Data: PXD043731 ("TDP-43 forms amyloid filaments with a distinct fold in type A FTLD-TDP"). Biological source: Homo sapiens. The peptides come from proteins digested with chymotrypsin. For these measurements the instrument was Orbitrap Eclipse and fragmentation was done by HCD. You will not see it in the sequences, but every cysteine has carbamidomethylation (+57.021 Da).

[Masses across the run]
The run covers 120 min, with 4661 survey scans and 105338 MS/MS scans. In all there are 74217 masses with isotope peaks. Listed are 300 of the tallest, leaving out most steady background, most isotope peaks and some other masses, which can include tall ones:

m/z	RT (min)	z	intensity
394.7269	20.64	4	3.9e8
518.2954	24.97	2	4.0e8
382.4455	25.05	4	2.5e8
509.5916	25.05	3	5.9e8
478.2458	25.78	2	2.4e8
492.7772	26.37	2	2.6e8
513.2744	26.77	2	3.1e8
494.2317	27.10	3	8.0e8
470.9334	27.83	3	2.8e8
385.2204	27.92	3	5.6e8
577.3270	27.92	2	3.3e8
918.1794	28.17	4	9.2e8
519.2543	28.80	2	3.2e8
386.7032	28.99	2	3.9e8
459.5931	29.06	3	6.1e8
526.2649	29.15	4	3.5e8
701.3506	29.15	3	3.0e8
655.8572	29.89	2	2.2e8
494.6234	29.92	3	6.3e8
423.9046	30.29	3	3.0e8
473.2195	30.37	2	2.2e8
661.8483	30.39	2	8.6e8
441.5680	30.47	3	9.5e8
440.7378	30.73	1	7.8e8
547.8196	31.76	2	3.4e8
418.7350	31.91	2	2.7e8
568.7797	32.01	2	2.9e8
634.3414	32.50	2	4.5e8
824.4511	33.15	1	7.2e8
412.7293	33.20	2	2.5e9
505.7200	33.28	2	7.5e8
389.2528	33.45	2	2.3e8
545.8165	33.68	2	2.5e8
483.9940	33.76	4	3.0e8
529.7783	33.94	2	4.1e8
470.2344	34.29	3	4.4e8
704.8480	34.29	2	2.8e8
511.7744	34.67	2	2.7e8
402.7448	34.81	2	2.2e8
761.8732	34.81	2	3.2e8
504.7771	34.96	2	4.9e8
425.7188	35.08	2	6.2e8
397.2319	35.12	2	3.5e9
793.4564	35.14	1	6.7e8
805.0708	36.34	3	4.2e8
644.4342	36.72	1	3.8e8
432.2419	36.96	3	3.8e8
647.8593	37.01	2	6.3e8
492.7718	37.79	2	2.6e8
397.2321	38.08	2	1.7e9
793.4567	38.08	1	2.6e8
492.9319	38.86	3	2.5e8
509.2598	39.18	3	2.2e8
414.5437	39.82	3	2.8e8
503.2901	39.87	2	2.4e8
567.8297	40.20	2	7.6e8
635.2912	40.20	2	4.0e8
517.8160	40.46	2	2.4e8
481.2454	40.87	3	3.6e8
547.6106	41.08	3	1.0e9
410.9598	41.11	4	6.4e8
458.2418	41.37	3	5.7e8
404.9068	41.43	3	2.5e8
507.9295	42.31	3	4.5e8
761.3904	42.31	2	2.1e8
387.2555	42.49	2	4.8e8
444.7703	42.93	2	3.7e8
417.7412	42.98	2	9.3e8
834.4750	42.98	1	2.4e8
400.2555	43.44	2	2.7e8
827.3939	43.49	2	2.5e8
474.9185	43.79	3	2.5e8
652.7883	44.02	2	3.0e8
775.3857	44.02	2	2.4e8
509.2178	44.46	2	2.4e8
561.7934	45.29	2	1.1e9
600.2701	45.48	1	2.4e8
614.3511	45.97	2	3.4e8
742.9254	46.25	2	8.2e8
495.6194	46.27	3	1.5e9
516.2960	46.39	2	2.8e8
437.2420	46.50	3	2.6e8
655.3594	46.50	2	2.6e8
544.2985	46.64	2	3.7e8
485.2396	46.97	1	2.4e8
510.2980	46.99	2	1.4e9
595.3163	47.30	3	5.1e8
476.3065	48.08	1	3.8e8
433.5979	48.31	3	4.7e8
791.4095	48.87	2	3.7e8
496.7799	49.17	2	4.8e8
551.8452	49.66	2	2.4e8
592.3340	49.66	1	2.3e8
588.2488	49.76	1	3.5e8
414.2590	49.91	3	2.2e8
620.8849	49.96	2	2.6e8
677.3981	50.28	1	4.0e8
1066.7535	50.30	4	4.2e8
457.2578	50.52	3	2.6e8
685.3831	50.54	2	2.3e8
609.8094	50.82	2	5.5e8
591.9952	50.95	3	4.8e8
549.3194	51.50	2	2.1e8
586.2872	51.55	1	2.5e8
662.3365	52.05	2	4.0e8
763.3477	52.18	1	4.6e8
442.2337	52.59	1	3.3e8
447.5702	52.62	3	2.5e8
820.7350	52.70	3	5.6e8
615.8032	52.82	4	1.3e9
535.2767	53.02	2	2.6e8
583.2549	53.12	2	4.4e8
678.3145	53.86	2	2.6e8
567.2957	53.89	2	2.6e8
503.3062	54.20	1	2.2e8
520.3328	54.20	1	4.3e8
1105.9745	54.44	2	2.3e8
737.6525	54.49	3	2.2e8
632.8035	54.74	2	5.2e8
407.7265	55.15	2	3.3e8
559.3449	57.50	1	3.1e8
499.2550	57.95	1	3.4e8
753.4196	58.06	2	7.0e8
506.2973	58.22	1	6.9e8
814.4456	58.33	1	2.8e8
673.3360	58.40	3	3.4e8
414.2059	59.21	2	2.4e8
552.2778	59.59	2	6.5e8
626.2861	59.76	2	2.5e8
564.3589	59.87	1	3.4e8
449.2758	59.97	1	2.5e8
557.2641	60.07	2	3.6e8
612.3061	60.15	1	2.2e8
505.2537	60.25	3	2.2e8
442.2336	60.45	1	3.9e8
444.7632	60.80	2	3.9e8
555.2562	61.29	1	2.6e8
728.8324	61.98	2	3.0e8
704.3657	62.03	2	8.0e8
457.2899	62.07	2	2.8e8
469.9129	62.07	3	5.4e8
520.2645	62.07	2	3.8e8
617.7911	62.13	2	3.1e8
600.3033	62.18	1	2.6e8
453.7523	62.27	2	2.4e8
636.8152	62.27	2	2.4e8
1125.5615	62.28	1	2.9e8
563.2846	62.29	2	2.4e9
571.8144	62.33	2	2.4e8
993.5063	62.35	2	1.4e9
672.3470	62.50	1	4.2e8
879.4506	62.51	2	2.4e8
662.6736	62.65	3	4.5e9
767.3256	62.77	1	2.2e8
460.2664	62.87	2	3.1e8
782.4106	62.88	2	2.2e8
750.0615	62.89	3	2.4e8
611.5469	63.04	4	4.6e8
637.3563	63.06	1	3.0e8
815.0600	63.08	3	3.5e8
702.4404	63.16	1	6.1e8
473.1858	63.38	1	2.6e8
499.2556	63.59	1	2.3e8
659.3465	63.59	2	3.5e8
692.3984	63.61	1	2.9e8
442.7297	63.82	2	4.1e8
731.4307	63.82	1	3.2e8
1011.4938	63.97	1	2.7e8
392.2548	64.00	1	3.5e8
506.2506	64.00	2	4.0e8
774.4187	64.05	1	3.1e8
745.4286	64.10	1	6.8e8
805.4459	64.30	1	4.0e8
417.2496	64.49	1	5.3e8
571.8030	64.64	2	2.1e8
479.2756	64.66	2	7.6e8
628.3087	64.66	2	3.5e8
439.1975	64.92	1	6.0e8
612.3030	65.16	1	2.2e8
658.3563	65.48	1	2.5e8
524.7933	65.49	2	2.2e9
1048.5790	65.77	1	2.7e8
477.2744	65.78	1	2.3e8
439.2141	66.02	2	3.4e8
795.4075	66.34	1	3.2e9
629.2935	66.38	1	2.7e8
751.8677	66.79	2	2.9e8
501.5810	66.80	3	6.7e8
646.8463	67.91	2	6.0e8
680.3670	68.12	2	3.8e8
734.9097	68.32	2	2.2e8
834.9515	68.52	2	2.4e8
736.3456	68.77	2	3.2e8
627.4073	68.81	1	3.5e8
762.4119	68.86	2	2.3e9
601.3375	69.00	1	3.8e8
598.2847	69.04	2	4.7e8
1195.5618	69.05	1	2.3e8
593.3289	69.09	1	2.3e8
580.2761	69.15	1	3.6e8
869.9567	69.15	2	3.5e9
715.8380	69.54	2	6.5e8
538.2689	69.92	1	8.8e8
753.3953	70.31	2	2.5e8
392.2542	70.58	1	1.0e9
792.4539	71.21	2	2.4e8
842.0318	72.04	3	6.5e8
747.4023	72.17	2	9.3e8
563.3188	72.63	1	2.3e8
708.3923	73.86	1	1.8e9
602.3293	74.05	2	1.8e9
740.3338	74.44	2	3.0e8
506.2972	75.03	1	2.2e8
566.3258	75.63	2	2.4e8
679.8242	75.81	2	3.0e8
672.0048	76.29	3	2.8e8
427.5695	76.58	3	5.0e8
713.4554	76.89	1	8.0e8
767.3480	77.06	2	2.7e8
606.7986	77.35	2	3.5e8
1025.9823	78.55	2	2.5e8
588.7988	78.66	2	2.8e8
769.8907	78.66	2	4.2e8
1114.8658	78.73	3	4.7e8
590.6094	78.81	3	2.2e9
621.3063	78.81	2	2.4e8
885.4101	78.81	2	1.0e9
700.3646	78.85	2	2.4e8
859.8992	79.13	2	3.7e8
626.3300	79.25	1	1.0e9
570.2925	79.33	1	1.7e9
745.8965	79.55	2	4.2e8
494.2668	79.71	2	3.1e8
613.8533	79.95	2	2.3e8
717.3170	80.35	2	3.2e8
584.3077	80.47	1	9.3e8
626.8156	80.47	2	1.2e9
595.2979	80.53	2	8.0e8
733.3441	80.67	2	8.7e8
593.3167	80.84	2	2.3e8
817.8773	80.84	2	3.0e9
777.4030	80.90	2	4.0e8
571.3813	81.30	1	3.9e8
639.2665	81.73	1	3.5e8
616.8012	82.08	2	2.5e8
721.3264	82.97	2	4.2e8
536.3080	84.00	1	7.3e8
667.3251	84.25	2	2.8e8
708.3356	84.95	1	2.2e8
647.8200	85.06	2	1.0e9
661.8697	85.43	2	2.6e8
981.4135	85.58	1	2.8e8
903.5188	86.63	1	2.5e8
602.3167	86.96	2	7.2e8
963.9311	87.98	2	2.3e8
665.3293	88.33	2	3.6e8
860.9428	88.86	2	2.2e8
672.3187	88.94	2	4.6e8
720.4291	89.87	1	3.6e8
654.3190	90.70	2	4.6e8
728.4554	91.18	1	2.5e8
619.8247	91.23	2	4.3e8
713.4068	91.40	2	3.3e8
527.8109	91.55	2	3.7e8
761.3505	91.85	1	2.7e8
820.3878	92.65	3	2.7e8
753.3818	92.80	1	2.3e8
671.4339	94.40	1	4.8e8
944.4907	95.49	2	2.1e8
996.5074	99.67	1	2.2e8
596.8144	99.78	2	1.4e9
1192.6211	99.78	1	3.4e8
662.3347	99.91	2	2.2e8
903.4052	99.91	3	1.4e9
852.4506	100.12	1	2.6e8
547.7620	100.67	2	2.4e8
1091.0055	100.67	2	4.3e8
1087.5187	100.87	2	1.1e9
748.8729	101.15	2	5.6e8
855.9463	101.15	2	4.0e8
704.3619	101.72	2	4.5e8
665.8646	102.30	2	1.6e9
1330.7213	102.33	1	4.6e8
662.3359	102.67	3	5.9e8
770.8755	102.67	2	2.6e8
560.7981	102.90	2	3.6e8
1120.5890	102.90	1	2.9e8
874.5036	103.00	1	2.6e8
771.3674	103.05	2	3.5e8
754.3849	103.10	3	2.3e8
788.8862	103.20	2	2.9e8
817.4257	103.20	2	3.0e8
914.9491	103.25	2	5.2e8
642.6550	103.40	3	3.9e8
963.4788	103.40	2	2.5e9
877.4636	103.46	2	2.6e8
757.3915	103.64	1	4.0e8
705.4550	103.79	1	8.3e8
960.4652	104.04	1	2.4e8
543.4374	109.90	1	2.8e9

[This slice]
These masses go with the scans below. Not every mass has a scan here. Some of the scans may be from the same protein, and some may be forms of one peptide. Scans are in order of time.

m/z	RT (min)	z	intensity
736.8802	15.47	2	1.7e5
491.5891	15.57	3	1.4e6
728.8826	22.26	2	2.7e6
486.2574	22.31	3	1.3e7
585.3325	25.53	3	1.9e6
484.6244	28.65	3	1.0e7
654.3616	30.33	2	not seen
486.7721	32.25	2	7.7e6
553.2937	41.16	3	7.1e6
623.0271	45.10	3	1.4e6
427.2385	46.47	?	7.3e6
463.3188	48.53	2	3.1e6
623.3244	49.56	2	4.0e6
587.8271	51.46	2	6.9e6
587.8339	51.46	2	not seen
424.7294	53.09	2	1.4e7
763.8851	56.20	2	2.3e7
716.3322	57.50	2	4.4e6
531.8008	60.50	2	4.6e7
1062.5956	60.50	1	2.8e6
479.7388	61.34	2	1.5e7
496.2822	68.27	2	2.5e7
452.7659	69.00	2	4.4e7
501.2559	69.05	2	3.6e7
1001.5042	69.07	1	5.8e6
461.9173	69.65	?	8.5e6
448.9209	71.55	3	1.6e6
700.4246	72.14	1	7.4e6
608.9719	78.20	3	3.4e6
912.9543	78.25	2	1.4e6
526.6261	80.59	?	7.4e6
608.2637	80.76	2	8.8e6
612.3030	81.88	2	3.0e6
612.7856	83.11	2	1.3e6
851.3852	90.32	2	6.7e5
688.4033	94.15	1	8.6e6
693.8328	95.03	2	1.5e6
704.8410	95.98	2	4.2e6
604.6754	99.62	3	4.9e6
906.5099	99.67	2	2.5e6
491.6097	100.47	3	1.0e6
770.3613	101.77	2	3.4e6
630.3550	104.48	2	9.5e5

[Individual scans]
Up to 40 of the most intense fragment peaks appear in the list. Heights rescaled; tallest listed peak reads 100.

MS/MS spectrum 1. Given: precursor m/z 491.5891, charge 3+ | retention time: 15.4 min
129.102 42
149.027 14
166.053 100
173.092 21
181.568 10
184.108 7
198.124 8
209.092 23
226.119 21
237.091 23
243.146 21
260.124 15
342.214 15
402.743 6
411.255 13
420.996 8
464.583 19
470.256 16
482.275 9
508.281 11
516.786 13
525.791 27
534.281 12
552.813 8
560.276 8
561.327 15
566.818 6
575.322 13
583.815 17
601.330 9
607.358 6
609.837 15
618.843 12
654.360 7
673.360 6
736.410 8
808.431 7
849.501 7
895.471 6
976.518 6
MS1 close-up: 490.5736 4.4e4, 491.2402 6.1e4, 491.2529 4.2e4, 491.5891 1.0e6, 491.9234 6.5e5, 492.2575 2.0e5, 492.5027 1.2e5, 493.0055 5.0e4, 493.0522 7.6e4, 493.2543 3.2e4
Best candidate: NKVKEHINSVSAM[Oxidation] 0.99
Annotated peaks: y1 166.053 | y2 237.091 | b2 243.146 | b3 342.214 | b6 736.410 | b7 849.501 | b8²⁺ 482.275 | b9²⁺ 525.791 | b10²⁺ 575.322 | b11²⁺ 618.843 | b12²⁺ 654.360 | y2-CH4SO 173.092 | y3-CH4SO 260.124 | b2-NH3 226.119 | b9-H2O²⁺ 516.786 | b10-NH3²⁺ 566.818 | b11-H2O²⁺ 609.837 | prec-CH4SO³⁺ 470.256

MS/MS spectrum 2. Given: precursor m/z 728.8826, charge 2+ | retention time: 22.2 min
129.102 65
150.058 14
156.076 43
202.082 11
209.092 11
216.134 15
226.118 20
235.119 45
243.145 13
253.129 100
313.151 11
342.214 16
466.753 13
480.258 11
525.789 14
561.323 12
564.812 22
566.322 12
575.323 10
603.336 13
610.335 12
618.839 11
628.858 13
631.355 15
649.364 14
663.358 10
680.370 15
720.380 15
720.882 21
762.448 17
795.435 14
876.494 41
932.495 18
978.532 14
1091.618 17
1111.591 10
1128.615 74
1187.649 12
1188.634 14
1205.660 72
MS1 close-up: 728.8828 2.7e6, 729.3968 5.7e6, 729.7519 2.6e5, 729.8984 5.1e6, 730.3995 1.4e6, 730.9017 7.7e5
Relative to scan 1, this peptide measures about 15.99 Da lighter. Shared peaks include scan 1's b2, b3, b9²⁺, b10²⁺ and b11²⁺. Moved by the same mass: scan 1's y1 to 150.058.
Best candidate: NKVKEHINSVSAM 0.98
Annotated peaks: y1 150.058 | b2 243.145 | b3 342.214 | b9²⁺ 525.789 | b10²⁺ 575.323 | b11²⁺ 618.839 | b2-NH3 226.118 | b10-H2O²⁺ 566.322

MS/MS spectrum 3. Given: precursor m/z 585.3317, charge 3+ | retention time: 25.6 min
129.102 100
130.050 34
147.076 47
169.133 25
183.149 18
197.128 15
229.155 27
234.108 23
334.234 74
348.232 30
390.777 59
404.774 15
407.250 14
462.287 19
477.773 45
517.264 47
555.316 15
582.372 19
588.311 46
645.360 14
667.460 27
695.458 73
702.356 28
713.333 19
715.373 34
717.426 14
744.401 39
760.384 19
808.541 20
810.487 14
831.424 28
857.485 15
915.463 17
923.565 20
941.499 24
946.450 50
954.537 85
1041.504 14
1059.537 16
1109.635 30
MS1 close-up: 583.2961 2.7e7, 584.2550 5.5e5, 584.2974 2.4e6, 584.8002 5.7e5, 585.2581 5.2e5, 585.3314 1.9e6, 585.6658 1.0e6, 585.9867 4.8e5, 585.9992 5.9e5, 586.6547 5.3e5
Best candidate: IKRTPVIDADKPVSSQ 0.99
Annotated peaks: y1 147.076 | y2 234.108 | y5 517.264 | y6 645.360 | y7 760.384 | y8 831.424 | y9 946.450 | y10 1059.537 | b6 695.458 | b6²⁺ 348.232 | b7 808.541 | b7²⁺ 404.774 | b8 923.565 | b8²⁺ 462.287 | b10 1109.635 | b10²⁺ 555.316 | b13²⁺ 717.426 | y1-NH3 130.050 | a6 667.460 | internal PV-CO 169.133 | internal PV 197.128

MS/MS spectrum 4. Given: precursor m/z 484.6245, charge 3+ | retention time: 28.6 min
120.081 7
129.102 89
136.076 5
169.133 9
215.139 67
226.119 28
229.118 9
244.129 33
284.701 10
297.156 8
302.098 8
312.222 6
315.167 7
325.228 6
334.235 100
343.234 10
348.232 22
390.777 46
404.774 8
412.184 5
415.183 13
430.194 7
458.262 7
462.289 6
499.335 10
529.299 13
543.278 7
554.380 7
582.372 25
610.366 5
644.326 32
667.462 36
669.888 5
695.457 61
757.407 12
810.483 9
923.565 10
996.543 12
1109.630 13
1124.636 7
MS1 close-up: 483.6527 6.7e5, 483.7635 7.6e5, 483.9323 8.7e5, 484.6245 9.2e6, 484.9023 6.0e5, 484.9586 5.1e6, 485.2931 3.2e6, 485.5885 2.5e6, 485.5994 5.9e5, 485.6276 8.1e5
Relative to scan 3, this peptide measures about 302.12 Da lighter. The peaks in common include scan 3's b6, b6²⁺, b7²⁺, b8, b8²⁺ and b10. Moved by the same mass: that scan's y5 to 215.139 (y2 here), y6 to 343.234 (y3 here), y7 to 458.262 (y4 here), y8 to 529.299 (y5 here), y9 to 644.326 (y6 here).
Best candidate: IKRTPVIDADKPV 0.99
Annotated peaks: y2 215.139 | y3 343.234 | y4 458.262 | y5 529.299 | y6 644.326 | y7 757.407 | y12²⁺ 669.888 | b4 499.335 | b6 695.457 | b6²⁺ 348.232 | b7²⁺ 404.774 | b8 923.565 | b8²⁺ 462.289 | b10 1109.630 | b11-H2O²⁺ 610.366 | a6 667.462 | internal DAD 302.098 | internal ADK 315.167 | internal IDAD 415.183 | internal DADK 430.194

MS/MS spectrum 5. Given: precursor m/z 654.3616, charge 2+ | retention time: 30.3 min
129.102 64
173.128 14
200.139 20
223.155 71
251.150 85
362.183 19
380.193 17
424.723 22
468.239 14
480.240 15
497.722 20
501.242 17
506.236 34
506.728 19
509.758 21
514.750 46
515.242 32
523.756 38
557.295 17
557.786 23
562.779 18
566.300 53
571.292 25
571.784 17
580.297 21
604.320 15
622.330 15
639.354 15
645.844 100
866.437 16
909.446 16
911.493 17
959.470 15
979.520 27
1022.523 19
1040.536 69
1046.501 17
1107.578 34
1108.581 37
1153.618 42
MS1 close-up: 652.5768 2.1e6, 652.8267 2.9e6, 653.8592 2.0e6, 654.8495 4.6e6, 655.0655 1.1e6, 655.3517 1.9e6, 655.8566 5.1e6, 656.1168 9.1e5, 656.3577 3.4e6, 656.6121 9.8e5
Best candidate: AKQIDRQLTAY with an M+1 precursor 0.40 or AKAGLSQSLFER with an M+1 precursor 0.10
More than one peptide fits the precursor and some of the fragments.
Annotated peaks for the first candidate: y7 866.437 | y8 979.520 | y9 1107.578 | b2 200.139 | y7-H2O²⁺ 424.723 | y9 13C 1108.581

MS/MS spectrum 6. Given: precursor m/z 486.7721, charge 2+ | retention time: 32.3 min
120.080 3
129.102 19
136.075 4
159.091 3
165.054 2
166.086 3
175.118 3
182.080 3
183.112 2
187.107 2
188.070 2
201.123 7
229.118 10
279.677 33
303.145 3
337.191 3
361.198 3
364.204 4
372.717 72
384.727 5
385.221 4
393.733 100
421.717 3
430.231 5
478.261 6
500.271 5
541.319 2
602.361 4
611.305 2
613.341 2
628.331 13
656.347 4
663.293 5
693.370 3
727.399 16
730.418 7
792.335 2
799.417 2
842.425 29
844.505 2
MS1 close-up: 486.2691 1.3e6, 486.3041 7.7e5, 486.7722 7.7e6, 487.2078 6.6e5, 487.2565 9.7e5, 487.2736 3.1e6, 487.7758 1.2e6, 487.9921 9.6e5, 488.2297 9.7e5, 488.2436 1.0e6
Best candidate: IDVQRRW 0.99
Annotated peaks: y2 361.198 | y5²⁺ 372.717 | y6²⁺ 430.231 | b2 229.118 | b6²⁺ 384.727 | y3-NH3 500.271 | y4-NH3 628.331 | y5-NH3 727.399 | y5-NH3²⁺ 364.204 | y6-NH3 842.425 | y6-NH3²⁺ 421.717 | a2 201.123 | prec-NH3²⁺ 478.261 | imm. W 159.091

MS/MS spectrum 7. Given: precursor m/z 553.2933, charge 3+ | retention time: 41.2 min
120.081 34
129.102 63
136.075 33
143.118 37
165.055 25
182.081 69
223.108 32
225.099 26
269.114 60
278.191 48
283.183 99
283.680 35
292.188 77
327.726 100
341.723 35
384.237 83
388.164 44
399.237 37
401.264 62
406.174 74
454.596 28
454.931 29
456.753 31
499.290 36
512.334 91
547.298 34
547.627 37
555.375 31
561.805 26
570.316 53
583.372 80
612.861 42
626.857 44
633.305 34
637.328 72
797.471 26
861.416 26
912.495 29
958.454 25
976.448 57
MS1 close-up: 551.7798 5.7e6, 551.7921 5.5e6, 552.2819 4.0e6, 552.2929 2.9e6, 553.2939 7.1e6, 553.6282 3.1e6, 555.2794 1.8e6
Best candidate: RVQKAVDDLNLHSY 0.99
Annotated peaks: y1 182.081 | y2 269.114 | y3 406.174 | y5 633.305 | y7 861.416 | y8 976.448 | b3 384.237 | b4 512.334 | b5 583.372 | b5²⁺ 292.188 | b6²⁺ 341.723 | b7 797.471 | b7²⁺ 399.237 | b8 912.495 | b8²⁺ 456.753 | b10²⁺ 570.316 | b11²⁺ 626.857 | y3-H2O 388.164 | b2-NH3²⁺ 120.081 | b5-H2O²⁺ 283.183 | b10-NH3²⁺ 561.805 | a5 555.375 | prec-H2O³⁺ 547.298 | prec-NH3³⁺ 547.627 | internal HS 225.099 | imm. Y 136.075

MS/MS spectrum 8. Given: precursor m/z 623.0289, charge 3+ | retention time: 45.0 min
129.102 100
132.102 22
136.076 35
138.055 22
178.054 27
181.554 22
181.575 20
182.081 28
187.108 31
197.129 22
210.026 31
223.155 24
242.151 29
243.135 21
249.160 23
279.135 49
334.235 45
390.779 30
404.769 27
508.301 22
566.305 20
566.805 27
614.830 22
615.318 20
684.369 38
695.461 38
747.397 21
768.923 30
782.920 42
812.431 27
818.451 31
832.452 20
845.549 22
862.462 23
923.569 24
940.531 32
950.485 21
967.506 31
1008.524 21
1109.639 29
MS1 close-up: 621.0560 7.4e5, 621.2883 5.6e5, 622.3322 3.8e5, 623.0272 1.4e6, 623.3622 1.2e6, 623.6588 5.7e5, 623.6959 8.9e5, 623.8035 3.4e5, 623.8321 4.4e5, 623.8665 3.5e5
Relative to scan 3, this peptide measures about 113.09 Da heavier. Recurring here: that scan's b6, b7²⁺, b8 and b10.
Best candidate: IKRTPVIDADKPVSSQL 0.90
Annotated peaks: y1 132.102 | b6 695.461 | b7²⁺ 404.769 | b8 923.569 | b10 1109.639 | y2-H2O 242.151 | y2-NH3 243.135

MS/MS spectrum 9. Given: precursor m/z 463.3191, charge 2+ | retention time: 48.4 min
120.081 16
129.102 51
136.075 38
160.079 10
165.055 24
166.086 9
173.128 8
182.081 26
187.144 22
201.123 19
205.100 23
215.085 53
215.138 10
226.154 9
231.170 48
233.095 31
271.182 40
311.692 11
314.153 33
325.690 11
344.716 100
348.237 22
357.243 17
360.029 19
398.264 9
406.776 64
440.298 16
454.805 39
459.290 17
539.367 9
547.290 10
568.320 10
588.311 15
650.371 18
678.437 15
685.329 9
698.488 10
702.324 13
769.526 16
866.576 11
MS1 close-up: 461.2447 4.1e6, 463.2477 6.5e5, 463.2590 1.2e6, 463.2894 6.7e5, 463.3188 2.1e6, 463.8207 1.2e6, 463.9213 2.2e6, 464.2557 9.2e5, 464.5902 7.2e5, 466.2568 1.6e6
Best candidate: RAVIVRVL 0.99
Annotated peaks: y2 231.170 | y6 698.488 | y7 769.526 | b4 440.298 | b5 539.367 | b6²⁺ 348.237 | b6-NH3 678.437 | prec-NH3²⁺ 454.805

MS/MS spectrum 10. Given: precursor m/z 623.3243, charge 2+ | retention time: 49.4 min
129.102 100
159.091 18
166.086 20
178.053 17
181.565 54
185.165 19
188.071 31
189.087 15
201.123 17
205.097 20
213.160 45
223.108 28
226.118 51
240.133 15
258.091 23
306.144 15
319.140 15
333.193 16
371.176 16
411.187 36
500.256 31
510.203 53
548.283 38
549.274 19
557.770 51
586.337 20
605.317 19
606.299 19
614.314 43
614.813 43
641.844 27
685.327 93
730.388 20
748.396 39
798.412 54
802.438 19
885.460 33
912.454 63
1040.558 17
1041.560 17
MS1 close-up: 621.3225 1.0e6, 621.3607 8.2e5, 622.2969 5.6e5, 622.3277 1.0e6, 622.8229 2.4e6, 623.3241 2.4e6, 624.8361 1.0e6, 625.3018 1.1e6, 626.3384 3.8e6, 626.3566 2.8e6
Best candidate: NRLGEDLNKW with an M+1 precursor 0.90
Annotated peaks: y1 205.097 | y2 333.193 | b6 685.327 | b7 798.412 | b8 912.454 | b9 1040.558 | prec-NH3²⁺ 614.314 | imm. W 159.091 | prec-NH3²⁺ 13C 614.813 | b9 13C 1041.560

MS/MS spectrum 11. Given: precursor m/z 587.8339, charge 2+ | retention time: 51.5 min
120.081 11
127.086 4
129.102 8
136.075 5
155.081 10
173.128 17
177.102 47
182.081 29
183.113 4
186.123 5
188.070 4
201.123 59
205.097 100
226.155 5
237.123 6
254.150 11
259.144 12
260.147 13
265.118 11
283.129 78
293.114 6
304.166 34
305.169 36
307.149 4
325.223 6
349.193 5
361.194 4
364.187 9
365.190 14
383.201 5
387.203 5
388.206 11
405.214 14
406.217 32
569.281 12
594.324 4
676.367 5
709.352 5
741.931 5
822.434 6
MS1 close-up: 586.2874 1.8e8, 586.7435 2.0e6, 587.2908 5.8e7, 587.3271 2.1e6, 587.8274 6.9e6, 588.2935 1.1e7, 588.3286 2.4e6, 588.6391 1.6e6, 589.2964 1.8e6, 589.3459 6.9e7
Best candidate: GPVVGGWYKVL 0.45 or GPVVIDYGKVQ 0.10
More than one peptide fits the precursor and some of the fragments.
Annotated peaks for the first candidate: b2 155.081 | b3 254.150 | a2 127.086 | a3 226.155 | imm. Y 136.075

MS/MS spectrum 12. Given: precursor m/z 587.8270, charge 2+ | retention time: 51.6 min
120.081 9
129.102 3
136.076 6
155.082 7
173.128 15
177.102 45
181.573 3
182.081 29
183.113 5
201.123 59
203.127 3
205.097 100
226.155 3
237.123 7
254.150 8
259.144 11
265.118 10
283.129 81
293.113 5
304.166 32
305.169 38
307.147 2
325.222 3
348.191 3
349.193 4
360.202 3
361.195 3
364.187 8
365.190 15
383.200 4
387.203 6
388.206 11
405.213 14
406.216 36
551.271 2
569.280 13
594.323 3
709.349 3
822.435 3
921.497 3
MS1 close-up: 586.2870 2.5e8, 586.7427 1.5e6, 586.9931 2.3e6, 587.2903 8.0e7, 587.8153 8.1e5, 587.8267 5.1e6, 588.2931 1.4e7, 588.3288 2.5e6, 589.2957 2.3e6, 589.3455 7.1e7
Best candidate: GPVVIDYGKVQ 0.70
Annotated peaks: y5 594.323 | y6 709.349 | y7 822.435 | y8 921.497 | b2 155.082 | b3 254.150 | a3 226.155 | imm. Y 136.076

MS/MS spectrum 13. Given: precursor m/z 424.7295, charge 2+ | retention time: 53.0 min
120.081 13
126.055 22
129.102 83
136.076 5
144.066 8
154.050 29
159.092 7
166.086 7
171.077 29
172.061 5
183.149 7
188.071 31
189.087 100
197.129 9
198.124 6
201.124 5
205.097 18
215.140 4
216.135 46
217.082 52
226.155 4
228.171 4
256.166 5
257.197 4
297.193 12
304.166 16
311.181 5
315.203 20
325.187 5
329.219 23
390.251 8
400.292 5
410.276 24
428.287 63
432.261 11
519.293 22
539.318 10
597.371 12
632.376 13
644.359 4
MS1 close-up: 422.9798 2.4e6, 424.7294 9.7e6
Best candidate: SELSKVW 0.99
Annotated peaks: y1 205.097 | y2 304.166 | y3 432.261 | y4 519.293 | y5 632.376 | b2 217.082 | b6 644.359 | a2 189.087 | internal SKV-H2O 297.193 | internal SKV 315.203 | internal LSK 329.219 | internal LSKV 428.287 | imm. W 159.092

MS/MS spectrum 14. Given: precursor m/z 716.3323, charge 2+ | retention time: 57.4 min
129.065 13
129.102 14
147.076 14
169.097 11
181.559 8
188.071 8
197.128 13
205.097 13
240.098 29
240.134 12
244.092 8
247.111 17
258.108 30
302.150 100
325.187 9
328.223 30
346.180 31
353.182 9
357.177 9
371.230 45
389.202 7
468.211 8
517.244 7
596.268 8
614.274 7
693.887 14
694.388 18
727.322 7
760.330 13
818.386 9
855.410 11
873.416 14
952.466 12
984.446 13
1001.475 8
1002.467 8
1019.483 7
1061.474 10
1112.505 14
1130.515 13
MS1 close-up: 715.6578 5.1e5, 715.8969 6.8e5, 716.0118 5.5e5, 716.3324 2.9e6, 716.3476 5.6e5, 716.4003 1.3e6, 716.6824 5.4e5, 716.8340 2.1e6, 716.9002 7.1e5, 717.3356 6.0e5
Best candidate: EQIDQMKEQPW 0.99
Annotated peaks: y1 205.097 | y2 302.150 | y6 818.386 | y8 1061.474 | b2 258.108 | b5 614.274 | b7 873.416 | b9 1130.515 | b2-H2O 240.098 | b3-H2O 353.182 | b4-H2O 468.211 | b5-H2O 596.268 | b7-H2O 855.410 | b8-H2O 984.446 | b9-H2O 1112.505 | internal DQ 244.092 | internal QID 357.177 | internal QMKE 517.244

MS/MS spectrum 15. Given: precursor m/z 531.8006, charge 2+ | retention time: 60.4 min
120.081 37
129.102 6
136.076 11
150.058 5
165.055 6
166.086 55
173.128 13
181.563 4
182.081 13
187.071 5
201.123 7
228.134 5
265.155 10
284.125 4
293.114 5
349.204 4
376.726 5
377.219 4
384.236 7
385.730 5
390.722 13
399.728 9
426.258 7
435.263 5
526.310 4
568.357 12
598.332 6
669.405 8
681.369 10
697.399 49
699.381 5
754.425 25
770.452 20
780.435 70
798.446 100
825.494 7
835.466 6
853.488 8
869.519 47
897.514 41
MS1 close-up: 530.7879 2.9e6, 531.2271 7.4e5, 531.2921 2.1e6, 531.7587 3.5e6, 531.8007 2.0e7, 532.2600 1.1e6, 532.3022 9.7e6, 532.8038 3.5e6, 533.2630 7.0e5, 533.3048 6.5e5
Best candidate: VQRLAETVF 0.99
Annotated peaks: y1 166.086 | y2 265.155 | y7 835.466 | b2 228.134 | b3 384.236 | b5 568.357 | b6 697.399 | b6²⁺ 349.204 | b7 798.446 | b7²⁺ 399.728 | b8 897.514 | b7-H2O 780.435 | b7-H2O²⁺ 390.722 | a6 669.405 | a7 770.452 | a8 869.519 | internal TV-CO 173.128 | internal TV 201.123 | imm. F 120.081

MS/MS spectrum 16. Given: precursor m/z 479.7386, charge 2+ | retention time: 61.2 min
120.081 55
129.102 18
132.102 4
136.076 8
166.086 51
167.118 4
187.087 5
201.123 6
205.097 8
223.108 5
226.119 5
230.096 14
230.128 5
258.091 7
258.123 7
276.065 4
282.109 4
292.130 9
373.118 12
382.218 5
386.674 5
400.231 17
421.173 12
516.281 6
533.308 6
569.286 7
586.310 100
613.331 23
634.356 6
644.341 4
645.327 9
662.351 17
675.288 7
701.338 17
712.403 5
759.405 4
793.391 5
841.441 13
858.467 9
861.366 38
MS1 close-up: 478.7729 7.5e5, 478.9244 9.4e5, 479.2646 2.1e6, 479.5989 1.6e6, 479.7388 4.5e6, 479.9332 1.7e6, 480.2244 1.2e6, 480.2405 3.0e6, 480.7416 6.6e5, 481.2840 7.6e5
Best candidate: KLYQEMF 0.95
Annotated peaks: y1 166.086 | b4 533.308 | b5 662.351 | b6 793.391 | b4-NH3 516.281 | b5-H2O 644.341 | b5-NH3 645.327 | a5 634.356 | internal YQE 421.173 | imm. F 120.081 | imm. Y 136.076

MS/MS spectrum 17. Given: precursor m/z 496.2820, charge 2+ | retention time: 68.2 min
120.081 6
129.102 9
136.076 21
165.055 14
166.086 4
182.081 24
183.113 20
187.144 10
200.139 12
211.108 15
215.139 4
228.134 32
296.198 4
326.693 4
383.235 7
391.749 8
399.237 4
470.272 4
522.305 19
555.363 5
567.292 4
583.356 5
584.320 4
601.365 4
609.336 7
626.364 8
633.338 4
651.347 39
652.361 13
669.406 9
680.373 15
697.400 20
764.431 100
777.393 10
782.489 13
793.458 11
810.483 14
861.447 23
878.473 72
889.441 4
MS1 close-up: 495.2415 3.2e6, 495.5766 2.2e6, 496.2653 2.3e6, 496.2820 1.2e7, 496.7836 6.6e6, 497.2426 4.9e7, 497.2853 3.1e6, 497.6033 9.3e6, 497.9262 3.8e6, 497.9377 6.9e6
Best candidate: LNLERALY 0.99
Annotated peaks: y1 182.081 | y4 522.305 | y5 651.347 | y6 764.431 | y7 878.473 | b2 228.134 | b5 626.364 | b6 697.400 | b7 810.483 | y5-H2O 633.338 | y7-NH3 861.447 | b2-NH3 211.108 | b5-NH3 609.336 | b6-NH3 680.373 | b7-NH3 793.458 | a2 200.139 | a6 669.406 | a7 782.489 | internal LER 399.237 | internal LERA 470.272 | imm. Y 136.076

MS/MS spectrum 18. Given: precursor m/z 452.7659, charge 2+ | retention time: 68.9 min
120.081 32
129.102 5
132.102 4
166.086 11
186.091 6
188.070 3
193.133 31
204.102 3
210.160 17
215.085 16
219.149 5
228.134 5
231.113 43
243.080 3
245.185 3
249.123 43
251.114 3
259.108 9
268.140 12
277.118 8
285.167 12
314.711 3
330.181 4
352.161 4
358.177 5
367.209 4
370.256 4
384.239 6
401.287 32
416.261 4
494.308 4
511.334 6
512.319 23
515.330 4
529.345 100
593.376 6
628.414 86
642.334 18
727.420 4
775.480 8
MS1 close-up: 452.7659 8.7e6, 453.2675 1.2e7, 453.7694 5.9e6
Best candidate: EFVQRLL 0.99
Annotated peaks: y1 132.102 | y2 245.185 | y3 401.287 | y4 529.345 | y5 628.414 | y5²⁺ 314.711 | y6 775.480 | b2 277.118 | y4-H2O 511.334 | y4-NH3 512.319 | b2-H2O 259.108 | b3-H2O 358.177 | b5-H2O 642.334 | a2 249.123 | internal VQ 228.134 | internal QR 285.167 | imm. F 120.081

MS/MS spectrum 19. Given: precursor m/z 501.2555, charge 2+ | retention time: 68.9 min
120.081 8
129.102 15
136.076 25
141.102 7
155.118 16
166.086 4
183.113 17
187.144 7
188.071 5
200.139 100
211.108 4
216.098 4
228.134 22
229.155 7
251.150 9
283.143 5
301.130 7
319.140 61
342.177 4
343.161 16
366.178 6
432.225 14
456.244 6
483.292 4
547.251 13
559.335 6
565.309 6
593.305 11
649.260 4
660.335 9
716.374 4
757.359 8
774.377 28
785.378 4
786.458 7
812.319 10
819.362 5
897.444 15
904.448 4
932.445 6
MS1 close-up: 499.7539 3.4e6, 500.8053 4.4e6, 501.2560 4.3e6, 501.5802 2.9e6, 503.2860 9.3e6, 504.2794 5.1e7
Best candidate: NINIDIHY 0.99
Annotated peaks: y2 319.140 | y3 432.225 | y4 547.251 | y5 660.335 | y6 774.377 | b2 228.134 | b3 342.177 | y2-H2O 301.130 | b2-NH3 211.108 | a2 200.139 | internal IH 251.150 | internal NID 343.161 | internal DIH 366.178 | internal INID 456.244 | imm. Y 136.076

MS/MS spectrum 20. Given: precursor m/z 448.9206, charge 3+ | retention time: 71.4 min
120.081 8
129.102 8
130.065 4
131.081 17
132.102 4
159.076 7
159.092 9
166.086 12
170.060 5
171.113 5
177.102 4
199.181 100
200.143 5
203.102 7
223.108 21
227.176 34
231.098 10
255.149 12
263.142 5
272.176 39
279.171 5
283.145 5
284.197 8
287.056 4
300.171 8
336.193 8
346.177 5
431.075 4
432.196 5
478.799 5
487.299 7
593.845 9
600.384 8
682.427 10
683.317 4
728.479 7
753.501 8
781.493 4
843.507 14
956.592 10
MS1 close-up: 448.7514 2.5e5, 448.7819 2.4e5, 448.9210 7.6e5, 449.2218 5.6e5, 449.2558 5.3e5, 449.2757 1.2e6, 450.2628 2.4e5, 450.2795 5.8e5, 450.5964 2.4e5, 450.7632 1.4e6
Best candidate: SATELDKIRQAL 0.99
Annotated peaks: y1 132.102 | y4 487.299 | y5 600.384 | y6 728.479 | y7 843.507 | y8 956.592 | y8²⁺ 478.799 | y10²⁺ 593.845 | b2 159.076 | a2 131.081

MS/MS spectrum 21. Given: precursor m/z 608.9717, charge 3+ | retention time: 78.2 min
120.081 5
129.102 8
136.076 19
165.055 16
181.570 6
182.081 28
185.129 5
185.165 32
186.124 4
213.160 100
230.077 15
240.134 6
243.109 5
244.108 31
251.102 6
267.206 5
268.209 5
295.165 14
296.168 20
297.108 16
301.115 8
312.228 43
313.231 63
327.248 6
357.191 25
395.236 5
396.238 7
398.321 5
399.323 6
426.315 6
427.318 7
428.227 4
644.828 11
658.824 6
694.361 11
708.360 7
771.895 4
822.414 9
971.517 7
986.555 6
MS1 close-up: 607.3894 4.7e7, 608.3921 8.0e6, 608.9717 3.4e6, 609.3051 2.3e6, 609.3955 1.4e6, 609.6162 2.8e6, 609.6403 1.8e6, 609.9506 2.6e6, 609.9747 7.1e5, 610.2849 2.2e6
Best candidate: DNAETKKEFGPVVIDY 0.90
Annotated peaks: y1 182.081 | y2 297.108 | b2 230.077 | b3 301.115 | b12²⁺ 658.824 | b13²⁺ 708.360 | b15²⁺ 822.414 | imm. F 120.081 | imm. Y 136.076

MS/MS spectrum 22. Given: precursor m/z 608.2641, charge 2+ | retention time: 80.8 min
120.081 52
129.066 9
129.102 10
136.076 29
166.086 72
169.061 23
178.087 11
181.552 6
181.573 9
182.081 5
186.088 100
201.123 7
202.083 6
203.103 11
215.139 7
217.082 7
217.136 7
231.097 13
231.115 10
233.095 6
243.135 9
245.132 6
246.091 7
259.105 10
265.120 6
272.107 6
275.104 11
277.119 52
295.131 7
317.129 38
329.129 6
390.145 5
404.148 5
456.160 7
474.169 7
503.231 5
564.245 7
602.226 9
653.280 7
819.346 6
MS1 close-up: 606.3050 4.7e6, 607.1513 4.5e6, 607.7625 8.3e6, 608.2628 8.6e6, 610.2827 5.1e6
Best candidate: GQMLGSNMTEF with an M+1 precursor 0.99
Annotated peaks: y1 166.086 | y2 295.131 | b2 186.088 | b3 317.129 | b8 819.346 | y2-H2O 277.119 | b2-NH3 169.061 | internal SN 202.083 | internal TE-CO 203.103 | internal ML-CO 217.136 | internal TE 231.097 | internal MT 233.095 | internal ML 245.132 | internal NM 246.091 | internal GSN 259.105 | internal GSNM 390.145 | imm. F 120.081

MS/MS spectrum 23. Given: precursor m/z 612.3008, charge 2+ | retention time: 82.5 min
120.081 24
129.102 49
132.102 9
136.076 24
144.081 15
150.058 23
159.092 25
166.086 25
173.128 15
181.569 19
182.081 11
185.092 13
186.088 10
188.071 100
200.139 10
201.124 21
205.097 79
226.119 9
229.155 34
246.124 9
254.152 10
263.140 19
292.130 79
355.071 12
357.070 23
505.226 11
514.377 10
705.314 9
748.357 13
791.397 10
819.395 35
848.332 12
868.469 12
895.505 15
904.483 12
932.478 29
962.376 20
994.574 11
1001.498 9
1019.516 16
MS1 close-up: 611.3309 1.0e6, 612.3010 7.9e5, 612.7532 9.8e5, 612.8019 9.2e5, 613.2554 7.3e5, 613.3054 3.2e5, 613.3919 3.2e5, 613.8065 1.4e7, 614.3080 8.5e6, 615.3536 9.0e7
Best candidate: KVFEEDALSW 0.90
Annotated peaks: y1 205.097 | y2 292.130 | b6 748.357 | b7 819.395 | b8 932.478 | b9 1019.516 | b9-H2O 1001.498 | a7 791.397 | a8 904.483 | imm. F 120.081 | imm. W 159.092

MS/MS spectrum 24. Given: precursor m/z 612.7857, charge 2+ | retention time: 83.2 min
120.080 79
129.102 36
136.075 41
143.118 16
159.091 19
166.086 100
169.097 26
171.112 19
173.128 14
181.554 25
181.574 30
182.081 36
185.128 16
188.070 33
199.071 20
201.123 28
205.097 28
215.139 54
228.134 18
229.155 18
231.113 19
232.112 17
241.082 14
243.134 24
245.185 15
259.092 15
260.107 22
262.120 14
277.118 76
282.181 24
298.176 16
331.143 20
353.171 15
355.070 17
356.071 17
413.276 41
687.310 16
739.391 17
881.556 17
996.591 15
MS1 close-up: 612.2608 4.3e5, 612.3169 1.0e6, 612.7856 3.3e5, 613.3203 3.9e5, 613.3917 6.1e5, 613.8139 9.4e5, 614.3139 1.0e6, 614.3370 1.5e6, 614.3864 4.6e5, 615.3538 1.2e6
Best candidate: VAQGEMALEEF with an M+1 precursor 0.70
Annotated peaks: y1 166.086 | b2 171.112 | b7 687.310 | y2-H2O 277.118 | a2 143.118 | imm. F 120.080

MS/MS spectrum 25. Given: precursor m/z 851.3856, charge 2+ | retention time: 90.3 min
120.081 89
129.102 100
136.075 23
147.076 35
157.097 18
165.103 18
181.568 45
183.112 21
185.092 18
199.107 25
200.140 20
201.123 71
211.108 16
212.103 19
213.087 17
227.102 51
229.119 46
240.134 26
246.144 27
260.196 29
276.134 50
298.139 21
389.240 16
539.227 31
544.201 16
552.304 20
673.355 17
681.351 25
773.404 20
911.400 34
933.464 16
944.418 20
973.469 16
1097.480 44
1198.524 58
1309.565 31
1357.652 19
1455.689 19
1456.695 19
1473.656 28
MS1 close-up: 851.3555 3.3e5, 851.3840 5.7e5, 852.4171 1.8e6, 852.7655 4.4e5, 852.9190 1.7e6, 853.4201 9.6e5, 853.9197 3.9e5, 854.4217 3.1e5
Best candidate: EVFQTWDDEYEKL 0.99
Annotated peaks: y2 260.196 | y3 389.240 | y4 552.304 | y5 681.351 | y7 911.400 | y8 1097.480 | y9 1198.524 | y11 1473.656 | b2 229.119 | y10-NH3 1309.565 | b2-H2O 211.108 | a2 201.123 | internal FQ 276.134 | imm. F 120.081 | imm. Y 136.075

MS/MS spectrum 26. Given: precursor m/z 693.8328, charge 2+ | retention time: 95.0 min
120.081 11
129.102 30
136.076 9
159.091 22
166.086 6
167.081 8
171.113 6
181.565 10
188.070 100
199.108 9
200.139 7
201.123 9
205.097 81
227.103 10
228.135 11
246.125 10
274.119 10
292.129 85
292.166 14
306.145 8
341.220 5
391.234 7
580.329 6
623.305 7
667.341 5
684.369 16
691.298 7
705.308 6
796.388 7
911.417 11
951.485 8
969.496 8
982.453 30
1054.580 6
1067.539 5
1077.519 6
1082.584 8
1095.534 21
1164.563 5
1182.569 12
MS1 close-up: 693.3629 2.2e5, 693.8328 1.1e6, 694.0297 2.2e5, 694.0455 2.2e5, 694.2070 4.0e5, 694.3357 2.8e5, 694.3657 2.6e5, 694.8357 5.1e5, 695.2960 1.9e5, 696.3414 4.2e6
Against scan 23, the neutral mass is about 163.06 Da heavier. Recurring here: that scan's y1 and y2. Moved by the same mass: that scan's b6 to 911.417 (b7 here), b7 to 982.453 (b8 here), b8 to 1095.534 (b9 here), b9 to 1182.569 (b10 here).
Best candidate: YKVFEEDALSW 0.98
Annotated peaks: y1 205.097 | y2 292.129 | b2 292.166 | b3 391.234 | b5 667.341 | b6 796.388 | b7 911.417 | b8 982.453 | b9 1095.534 | b10 1182.569 | y2-H2O 274.119 | b9-H2O 1077.519 | b10-H2O 1164.563 | a9 1067.539 | internal LS 201.123 | imm. F 120.081 | imm. Y 136.076 | imm. W 159.091

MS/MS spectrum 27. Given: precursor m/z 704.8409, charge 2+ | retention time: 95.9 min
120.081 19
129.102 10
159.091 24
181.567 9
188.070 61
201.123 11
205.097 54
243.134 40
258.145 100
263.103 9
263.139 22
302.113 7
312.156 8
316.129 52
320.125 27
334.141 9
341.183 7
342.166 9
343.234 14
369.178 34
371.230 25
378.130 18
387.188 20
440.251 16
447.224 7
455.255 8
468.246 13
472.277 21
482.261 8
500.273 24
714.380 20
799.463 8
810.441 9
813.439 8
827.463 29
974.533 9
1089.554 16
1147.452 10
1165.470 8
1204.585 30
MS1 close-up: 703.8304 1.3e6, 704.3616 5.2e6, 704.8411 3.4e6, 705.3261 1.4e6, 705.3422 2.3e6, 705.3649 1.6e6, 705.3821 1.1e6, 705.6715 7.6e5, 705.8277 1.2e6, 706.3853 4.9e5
Best candidate: KLNTQEIFDDW 0.99
Annotated peaks: y1 205.097 | y2 320.125 | b6 714.380 | b7 827.463 | b8 974.533 | b9 1089.554 | b10 1204.585 | y2-H2O 302.113 | b4-NH3 440.251 | b7-NH3 810.441 | a7 799.463 | internal FDD 378.130 | imm. F 120.081 | imm. W 159.091

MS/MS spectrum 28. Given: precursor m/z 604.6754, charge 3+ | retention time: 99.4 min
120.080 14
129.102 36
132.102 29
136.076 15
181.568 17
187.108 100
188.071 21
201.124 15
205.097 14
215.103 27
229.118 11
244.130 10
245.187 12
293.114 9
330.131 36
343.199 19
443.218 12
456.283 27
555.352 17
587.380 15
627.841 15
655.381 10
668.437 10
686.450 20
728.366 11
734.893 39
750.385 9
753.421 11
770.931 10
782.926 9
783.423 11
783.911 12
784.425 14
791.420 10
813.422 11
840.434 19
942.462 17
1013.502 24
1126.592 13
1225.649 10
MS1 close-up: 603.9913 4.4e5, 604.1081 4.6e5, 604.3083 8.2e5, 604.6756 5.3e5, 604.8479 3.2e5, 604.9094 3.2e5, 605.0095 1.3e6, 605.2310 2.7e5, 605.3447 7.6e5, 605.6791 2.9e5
Best candidate: DVDLQKNEAIVKDVLL 0.99
Annotated peaks: y1 132.102 | y2 245.187 | y5 587.380 | y6 686.450 | b2 215.103 | b3 330.131 | b4 443.218 | b7 813.422 | b8 942.462 | b9 1013.502 | b10 1126.592 | b11 1225.649 | b13²⁺ 734.893 | b14²⁺ 784.425 | y6-H2O 668.437 | a2 187.108 | internal DL-CO 201.124 | internal DL 229.118 | internal KD 244.130 | internal VKD 343.199 | internal IVKD 456.283

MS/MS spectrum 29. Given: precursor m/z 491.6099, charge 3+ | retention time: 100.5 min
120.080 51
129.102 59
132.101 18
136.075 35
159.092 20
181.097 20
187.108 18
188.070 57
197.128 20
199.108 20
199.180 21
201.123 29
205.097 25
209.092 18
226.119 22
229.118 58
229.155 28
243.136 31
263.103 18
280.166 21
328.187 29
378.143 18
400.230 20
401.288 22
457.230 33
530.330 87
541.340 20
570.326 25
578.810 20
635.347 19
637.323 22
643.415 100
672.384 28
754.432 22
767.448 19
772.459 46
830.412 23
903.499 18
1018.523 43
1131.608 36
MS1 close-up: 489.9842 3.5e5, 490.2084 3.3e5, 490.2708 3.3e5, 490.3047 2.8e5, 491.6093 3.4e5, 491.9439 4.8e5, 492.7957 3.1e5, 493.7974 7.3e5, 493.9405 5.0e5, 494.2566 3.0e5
Best candidate: VNKLDMEIERIL 0.99
Annotated peaks: y1 132.101 | y3 401.288 | y4 530.330 | y5 643.415 | y6 772.459 | y7 903.499 | y8 1018.523 | y9 1131.608 | b5 570.326 | b7 830.412

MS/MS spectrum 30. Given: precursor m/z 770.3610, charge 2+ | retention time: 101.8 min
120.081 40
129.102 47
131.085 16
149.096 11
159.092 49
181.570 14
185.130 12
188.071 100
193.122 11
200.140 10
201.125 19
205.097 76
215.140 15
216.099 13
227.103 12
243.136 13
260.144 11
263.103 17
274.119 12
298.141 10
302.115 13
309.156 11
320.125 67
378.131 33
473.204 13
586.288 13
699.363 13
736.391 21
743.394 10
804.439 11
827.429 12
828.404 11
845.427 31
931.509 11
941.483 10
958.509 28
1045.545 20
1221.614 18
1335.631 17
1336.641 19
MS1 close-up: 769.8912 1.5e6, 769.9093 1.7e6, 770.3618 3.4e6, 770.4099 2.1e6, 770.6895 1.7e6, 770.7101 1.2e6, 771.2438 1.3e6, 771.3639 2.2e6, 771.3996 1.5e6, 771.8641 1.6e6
Against scan 27, the neutral mass is about 131.04 Da heavier. The peaks in common include that scan's y1 and y2. Shifted by that mass: scan 27's b6 to 845.427 (b7 here), b7 to 958.509 (b8 here), b10 to 1335.631 (b11 here).
Best candidate: MKLNTQEIFDDW 0.90
Annotated peaks: y1 205.097 | y2 320.125 | b2 260.144 | b7 845.427 | b8 958.509 | b11 1335.631 | y2-H2O 302.115 | b7-NH3 828.404 | b8-NH3 941.483 | internal EI-CO 215.140 | internal NT 216.099 | internal EI 243.136 | internal FD 263.103 | internal FDD 378.131 | internal NTQE 473.204 | imm. F 120.081 | imm. W 159.092 | b11 13C 1336.641

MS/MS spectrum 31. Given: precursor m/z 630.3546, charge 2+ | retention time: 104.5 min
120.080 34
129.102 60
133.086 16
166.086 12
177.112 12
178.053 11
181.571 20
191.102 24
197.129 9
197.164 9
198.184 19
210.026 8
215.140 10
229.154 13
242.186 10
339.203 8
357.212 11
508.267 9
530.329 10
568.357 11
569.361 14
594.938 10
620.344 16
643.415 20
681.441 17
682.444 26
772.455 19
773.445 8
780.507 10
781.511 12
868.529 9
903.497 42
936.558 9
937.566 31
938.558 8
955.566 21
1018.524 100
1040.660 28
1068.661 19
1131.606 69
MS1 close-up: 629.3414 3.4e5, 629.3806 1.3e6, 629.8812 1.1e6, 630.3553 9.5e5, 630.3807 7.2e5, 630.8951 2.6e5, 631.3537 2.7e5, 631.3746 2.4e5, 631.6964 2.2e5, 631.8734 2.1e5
Compared with scan 29, this peptide measures about 213.11 Da lighter. Shared peaks include that scan's y4, y5, y6, y7, y8 and y9. Shifted by that mass: that scan's b5 to 357.212 (b3 here).
Best candidate: KLDMEIERIL 0.99
Annotated peaks: y4 530.329 | y5 643.415 | y6 772.455 | y7 903.497 | y8 1018.524 | y9 1131.606 | b2 242.186 | b3 357.212 | b8²⁺ 508.267 | b3-H2O 339.203

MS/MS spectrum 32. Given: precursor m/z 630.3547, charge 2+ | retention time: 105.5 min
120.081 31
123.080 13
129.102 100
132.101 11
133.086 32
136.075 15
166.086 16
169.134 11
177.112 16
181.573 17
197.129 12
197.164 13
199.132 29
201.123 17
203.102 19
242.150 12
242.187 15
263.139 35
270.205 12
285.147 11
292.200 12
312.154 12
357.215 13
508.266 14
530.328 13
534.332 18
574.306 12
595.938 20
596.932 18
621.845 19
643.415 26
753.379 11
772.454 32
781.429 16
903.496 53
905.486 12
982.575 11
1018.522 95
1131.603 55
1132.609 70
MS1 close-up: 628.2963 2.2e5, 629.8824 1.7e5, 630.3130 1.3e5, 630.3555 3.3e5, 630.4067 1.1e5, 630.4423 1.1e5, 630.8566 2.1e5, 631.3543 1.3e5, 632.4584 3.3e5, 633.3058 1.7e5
The same precursor as scan 31. Shared peaks include that scan's b3, b8²⁺, y4, y5, y6, y7, y8 and y9.
Best candidate: KLDMEIERIL 0.99
Annotated peaks: y1 132.101 | y4 530.328 | y5 643.415 | y6 772.454 | y7 903.496 | y8 1018.522 | y9 1131.603 | b2 242.187 | b3 357.215 | b8²⁺ 508.266 | prec-NH3²⁺ 621.845 | y9 13C 1132.609

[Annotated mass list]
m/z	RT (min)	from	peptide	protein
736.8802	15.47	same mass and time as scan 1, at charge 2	NKVKEHINSVSAM[Oxidation]	DYNC1H1
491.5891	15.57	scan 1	NKVKEHINSVSAM[Oxidation]	DYNC1H1
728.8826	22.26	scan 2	NKVKEHINSVSAM	DYNC1H1
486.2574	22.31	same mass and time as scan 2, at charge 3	NKVKEHINSVSAM	DYNC1H1
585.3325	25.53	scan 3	IKRTPVIDADKPVSSQ	DYNC1H1
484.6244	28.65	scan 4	IKRTPVIDADKPV	DYNC1H1
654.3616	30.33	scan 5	AKQIDRQLTAY with an M+1 precursor (only a guess)	DYNC1H1, if the peptide is right
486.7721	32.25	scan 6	IDVQRRW	DYNC1H1
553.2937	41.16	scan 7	RVQKAVDDLNLHSY	DYNC1H1
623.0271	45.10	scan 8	IKRTPVIDADKPVSSQL	DYNC1H1
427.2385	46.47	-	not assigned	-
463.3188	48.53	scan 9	RAVIVRVL	DYNC1H1
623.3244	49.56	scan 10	NRLGEDLNKW with an M+1 precursor	DYNC1H1
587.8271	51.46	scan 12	GPVVIDYGKVQ (uncertain)	DYNC1H1, if the peptide is right
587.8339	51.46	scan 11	GPVVGGWYKVL (only a guess)	-
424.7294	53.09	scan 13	SELSKVW	DYNC1H1
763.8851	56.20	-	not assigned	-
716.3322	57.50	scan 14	EQIDQMKEQPW	DYNC1H1
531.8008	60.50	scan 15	VQRLAETVF	DYNC1H1
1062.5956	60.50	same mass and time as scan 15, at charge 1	VQRLAETVF	DYNC1H1
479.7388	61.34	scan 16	KLYQEMF	DYNC1H1
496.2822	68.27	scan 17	LNLERALY	DYNC1H1
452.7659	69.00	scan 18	EFVQRLL	DYNC1H1
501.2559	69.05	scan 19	NINIDIHY	DYNC1H1
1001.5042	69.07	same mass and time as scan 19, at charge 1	NINIDIHY	DYNC1H1
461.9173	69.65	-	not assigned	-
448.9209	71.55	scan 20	SATELDKIRQAL	DYNC1H1
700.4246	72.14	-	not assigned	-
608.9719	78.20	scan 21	DNAETKKEFGPVVIDY	DYNC1H1
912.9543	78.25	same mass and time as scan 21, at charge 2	DNAETKKEFGPVVIDY	DYNC1H1
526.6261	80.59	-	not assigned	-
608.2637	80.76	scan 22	GQMLGSNMTEF with an M+1 precursor	DYNC1H1
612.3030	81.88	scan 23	KVFEEDALSW	DYNC1H1
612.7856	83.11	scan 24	VAQGEMALEEF with an M+1 precursor (uncertain)	DYNC1H1, if the peptide is right
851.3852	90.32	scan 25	EVFQTWDDEYEKL	DYNC1H1
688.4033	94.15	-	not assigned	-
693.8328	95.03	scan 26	YKVFEEDALSW	DYNC1H1
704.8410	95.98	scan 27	KLNTQEIFDDW	DYNC1H1
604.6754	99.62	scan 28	DVDLQKNEAIVKDVLL	DYNC1H1
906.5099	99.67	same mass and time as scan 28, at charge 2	DVDLQKNEAIVKDVLL	DYNC1H1
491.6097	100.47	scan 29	VNKLDMEIERIL	DYNC1H1
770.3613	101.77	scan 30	MKLNTQEIFDDW	DYNC1H1
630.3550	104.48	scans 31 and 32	KLDMEIERIL	DYNC1H1

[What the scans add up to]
- Scans 1, 2, 3, 4, 6, 7, 8, 9, 10, 13, 14, 15, 16, 17, 18, 19, 20, 21, 22, 23, 25, 26, 27, 28, 29, 30, 31 and 32: 26 peptides of Cytoplasmic dynein 1 heavy chain 1 (DYNC1H1, Q14204). These scans cover residues 102-109, 119-135, 279-286, 346-357, 418-430, 477-484, 691-702, 833-841, 880-893, 900-911, 981-987, 1070-1079, 1094-1109, 1132-1142, 1334-1351, 1384-1390, 1436-1451, 1495-1507, 1513-1523 and 1538-1544 of its 4646 residues. Scans 5, 12 and 24 may belong here too.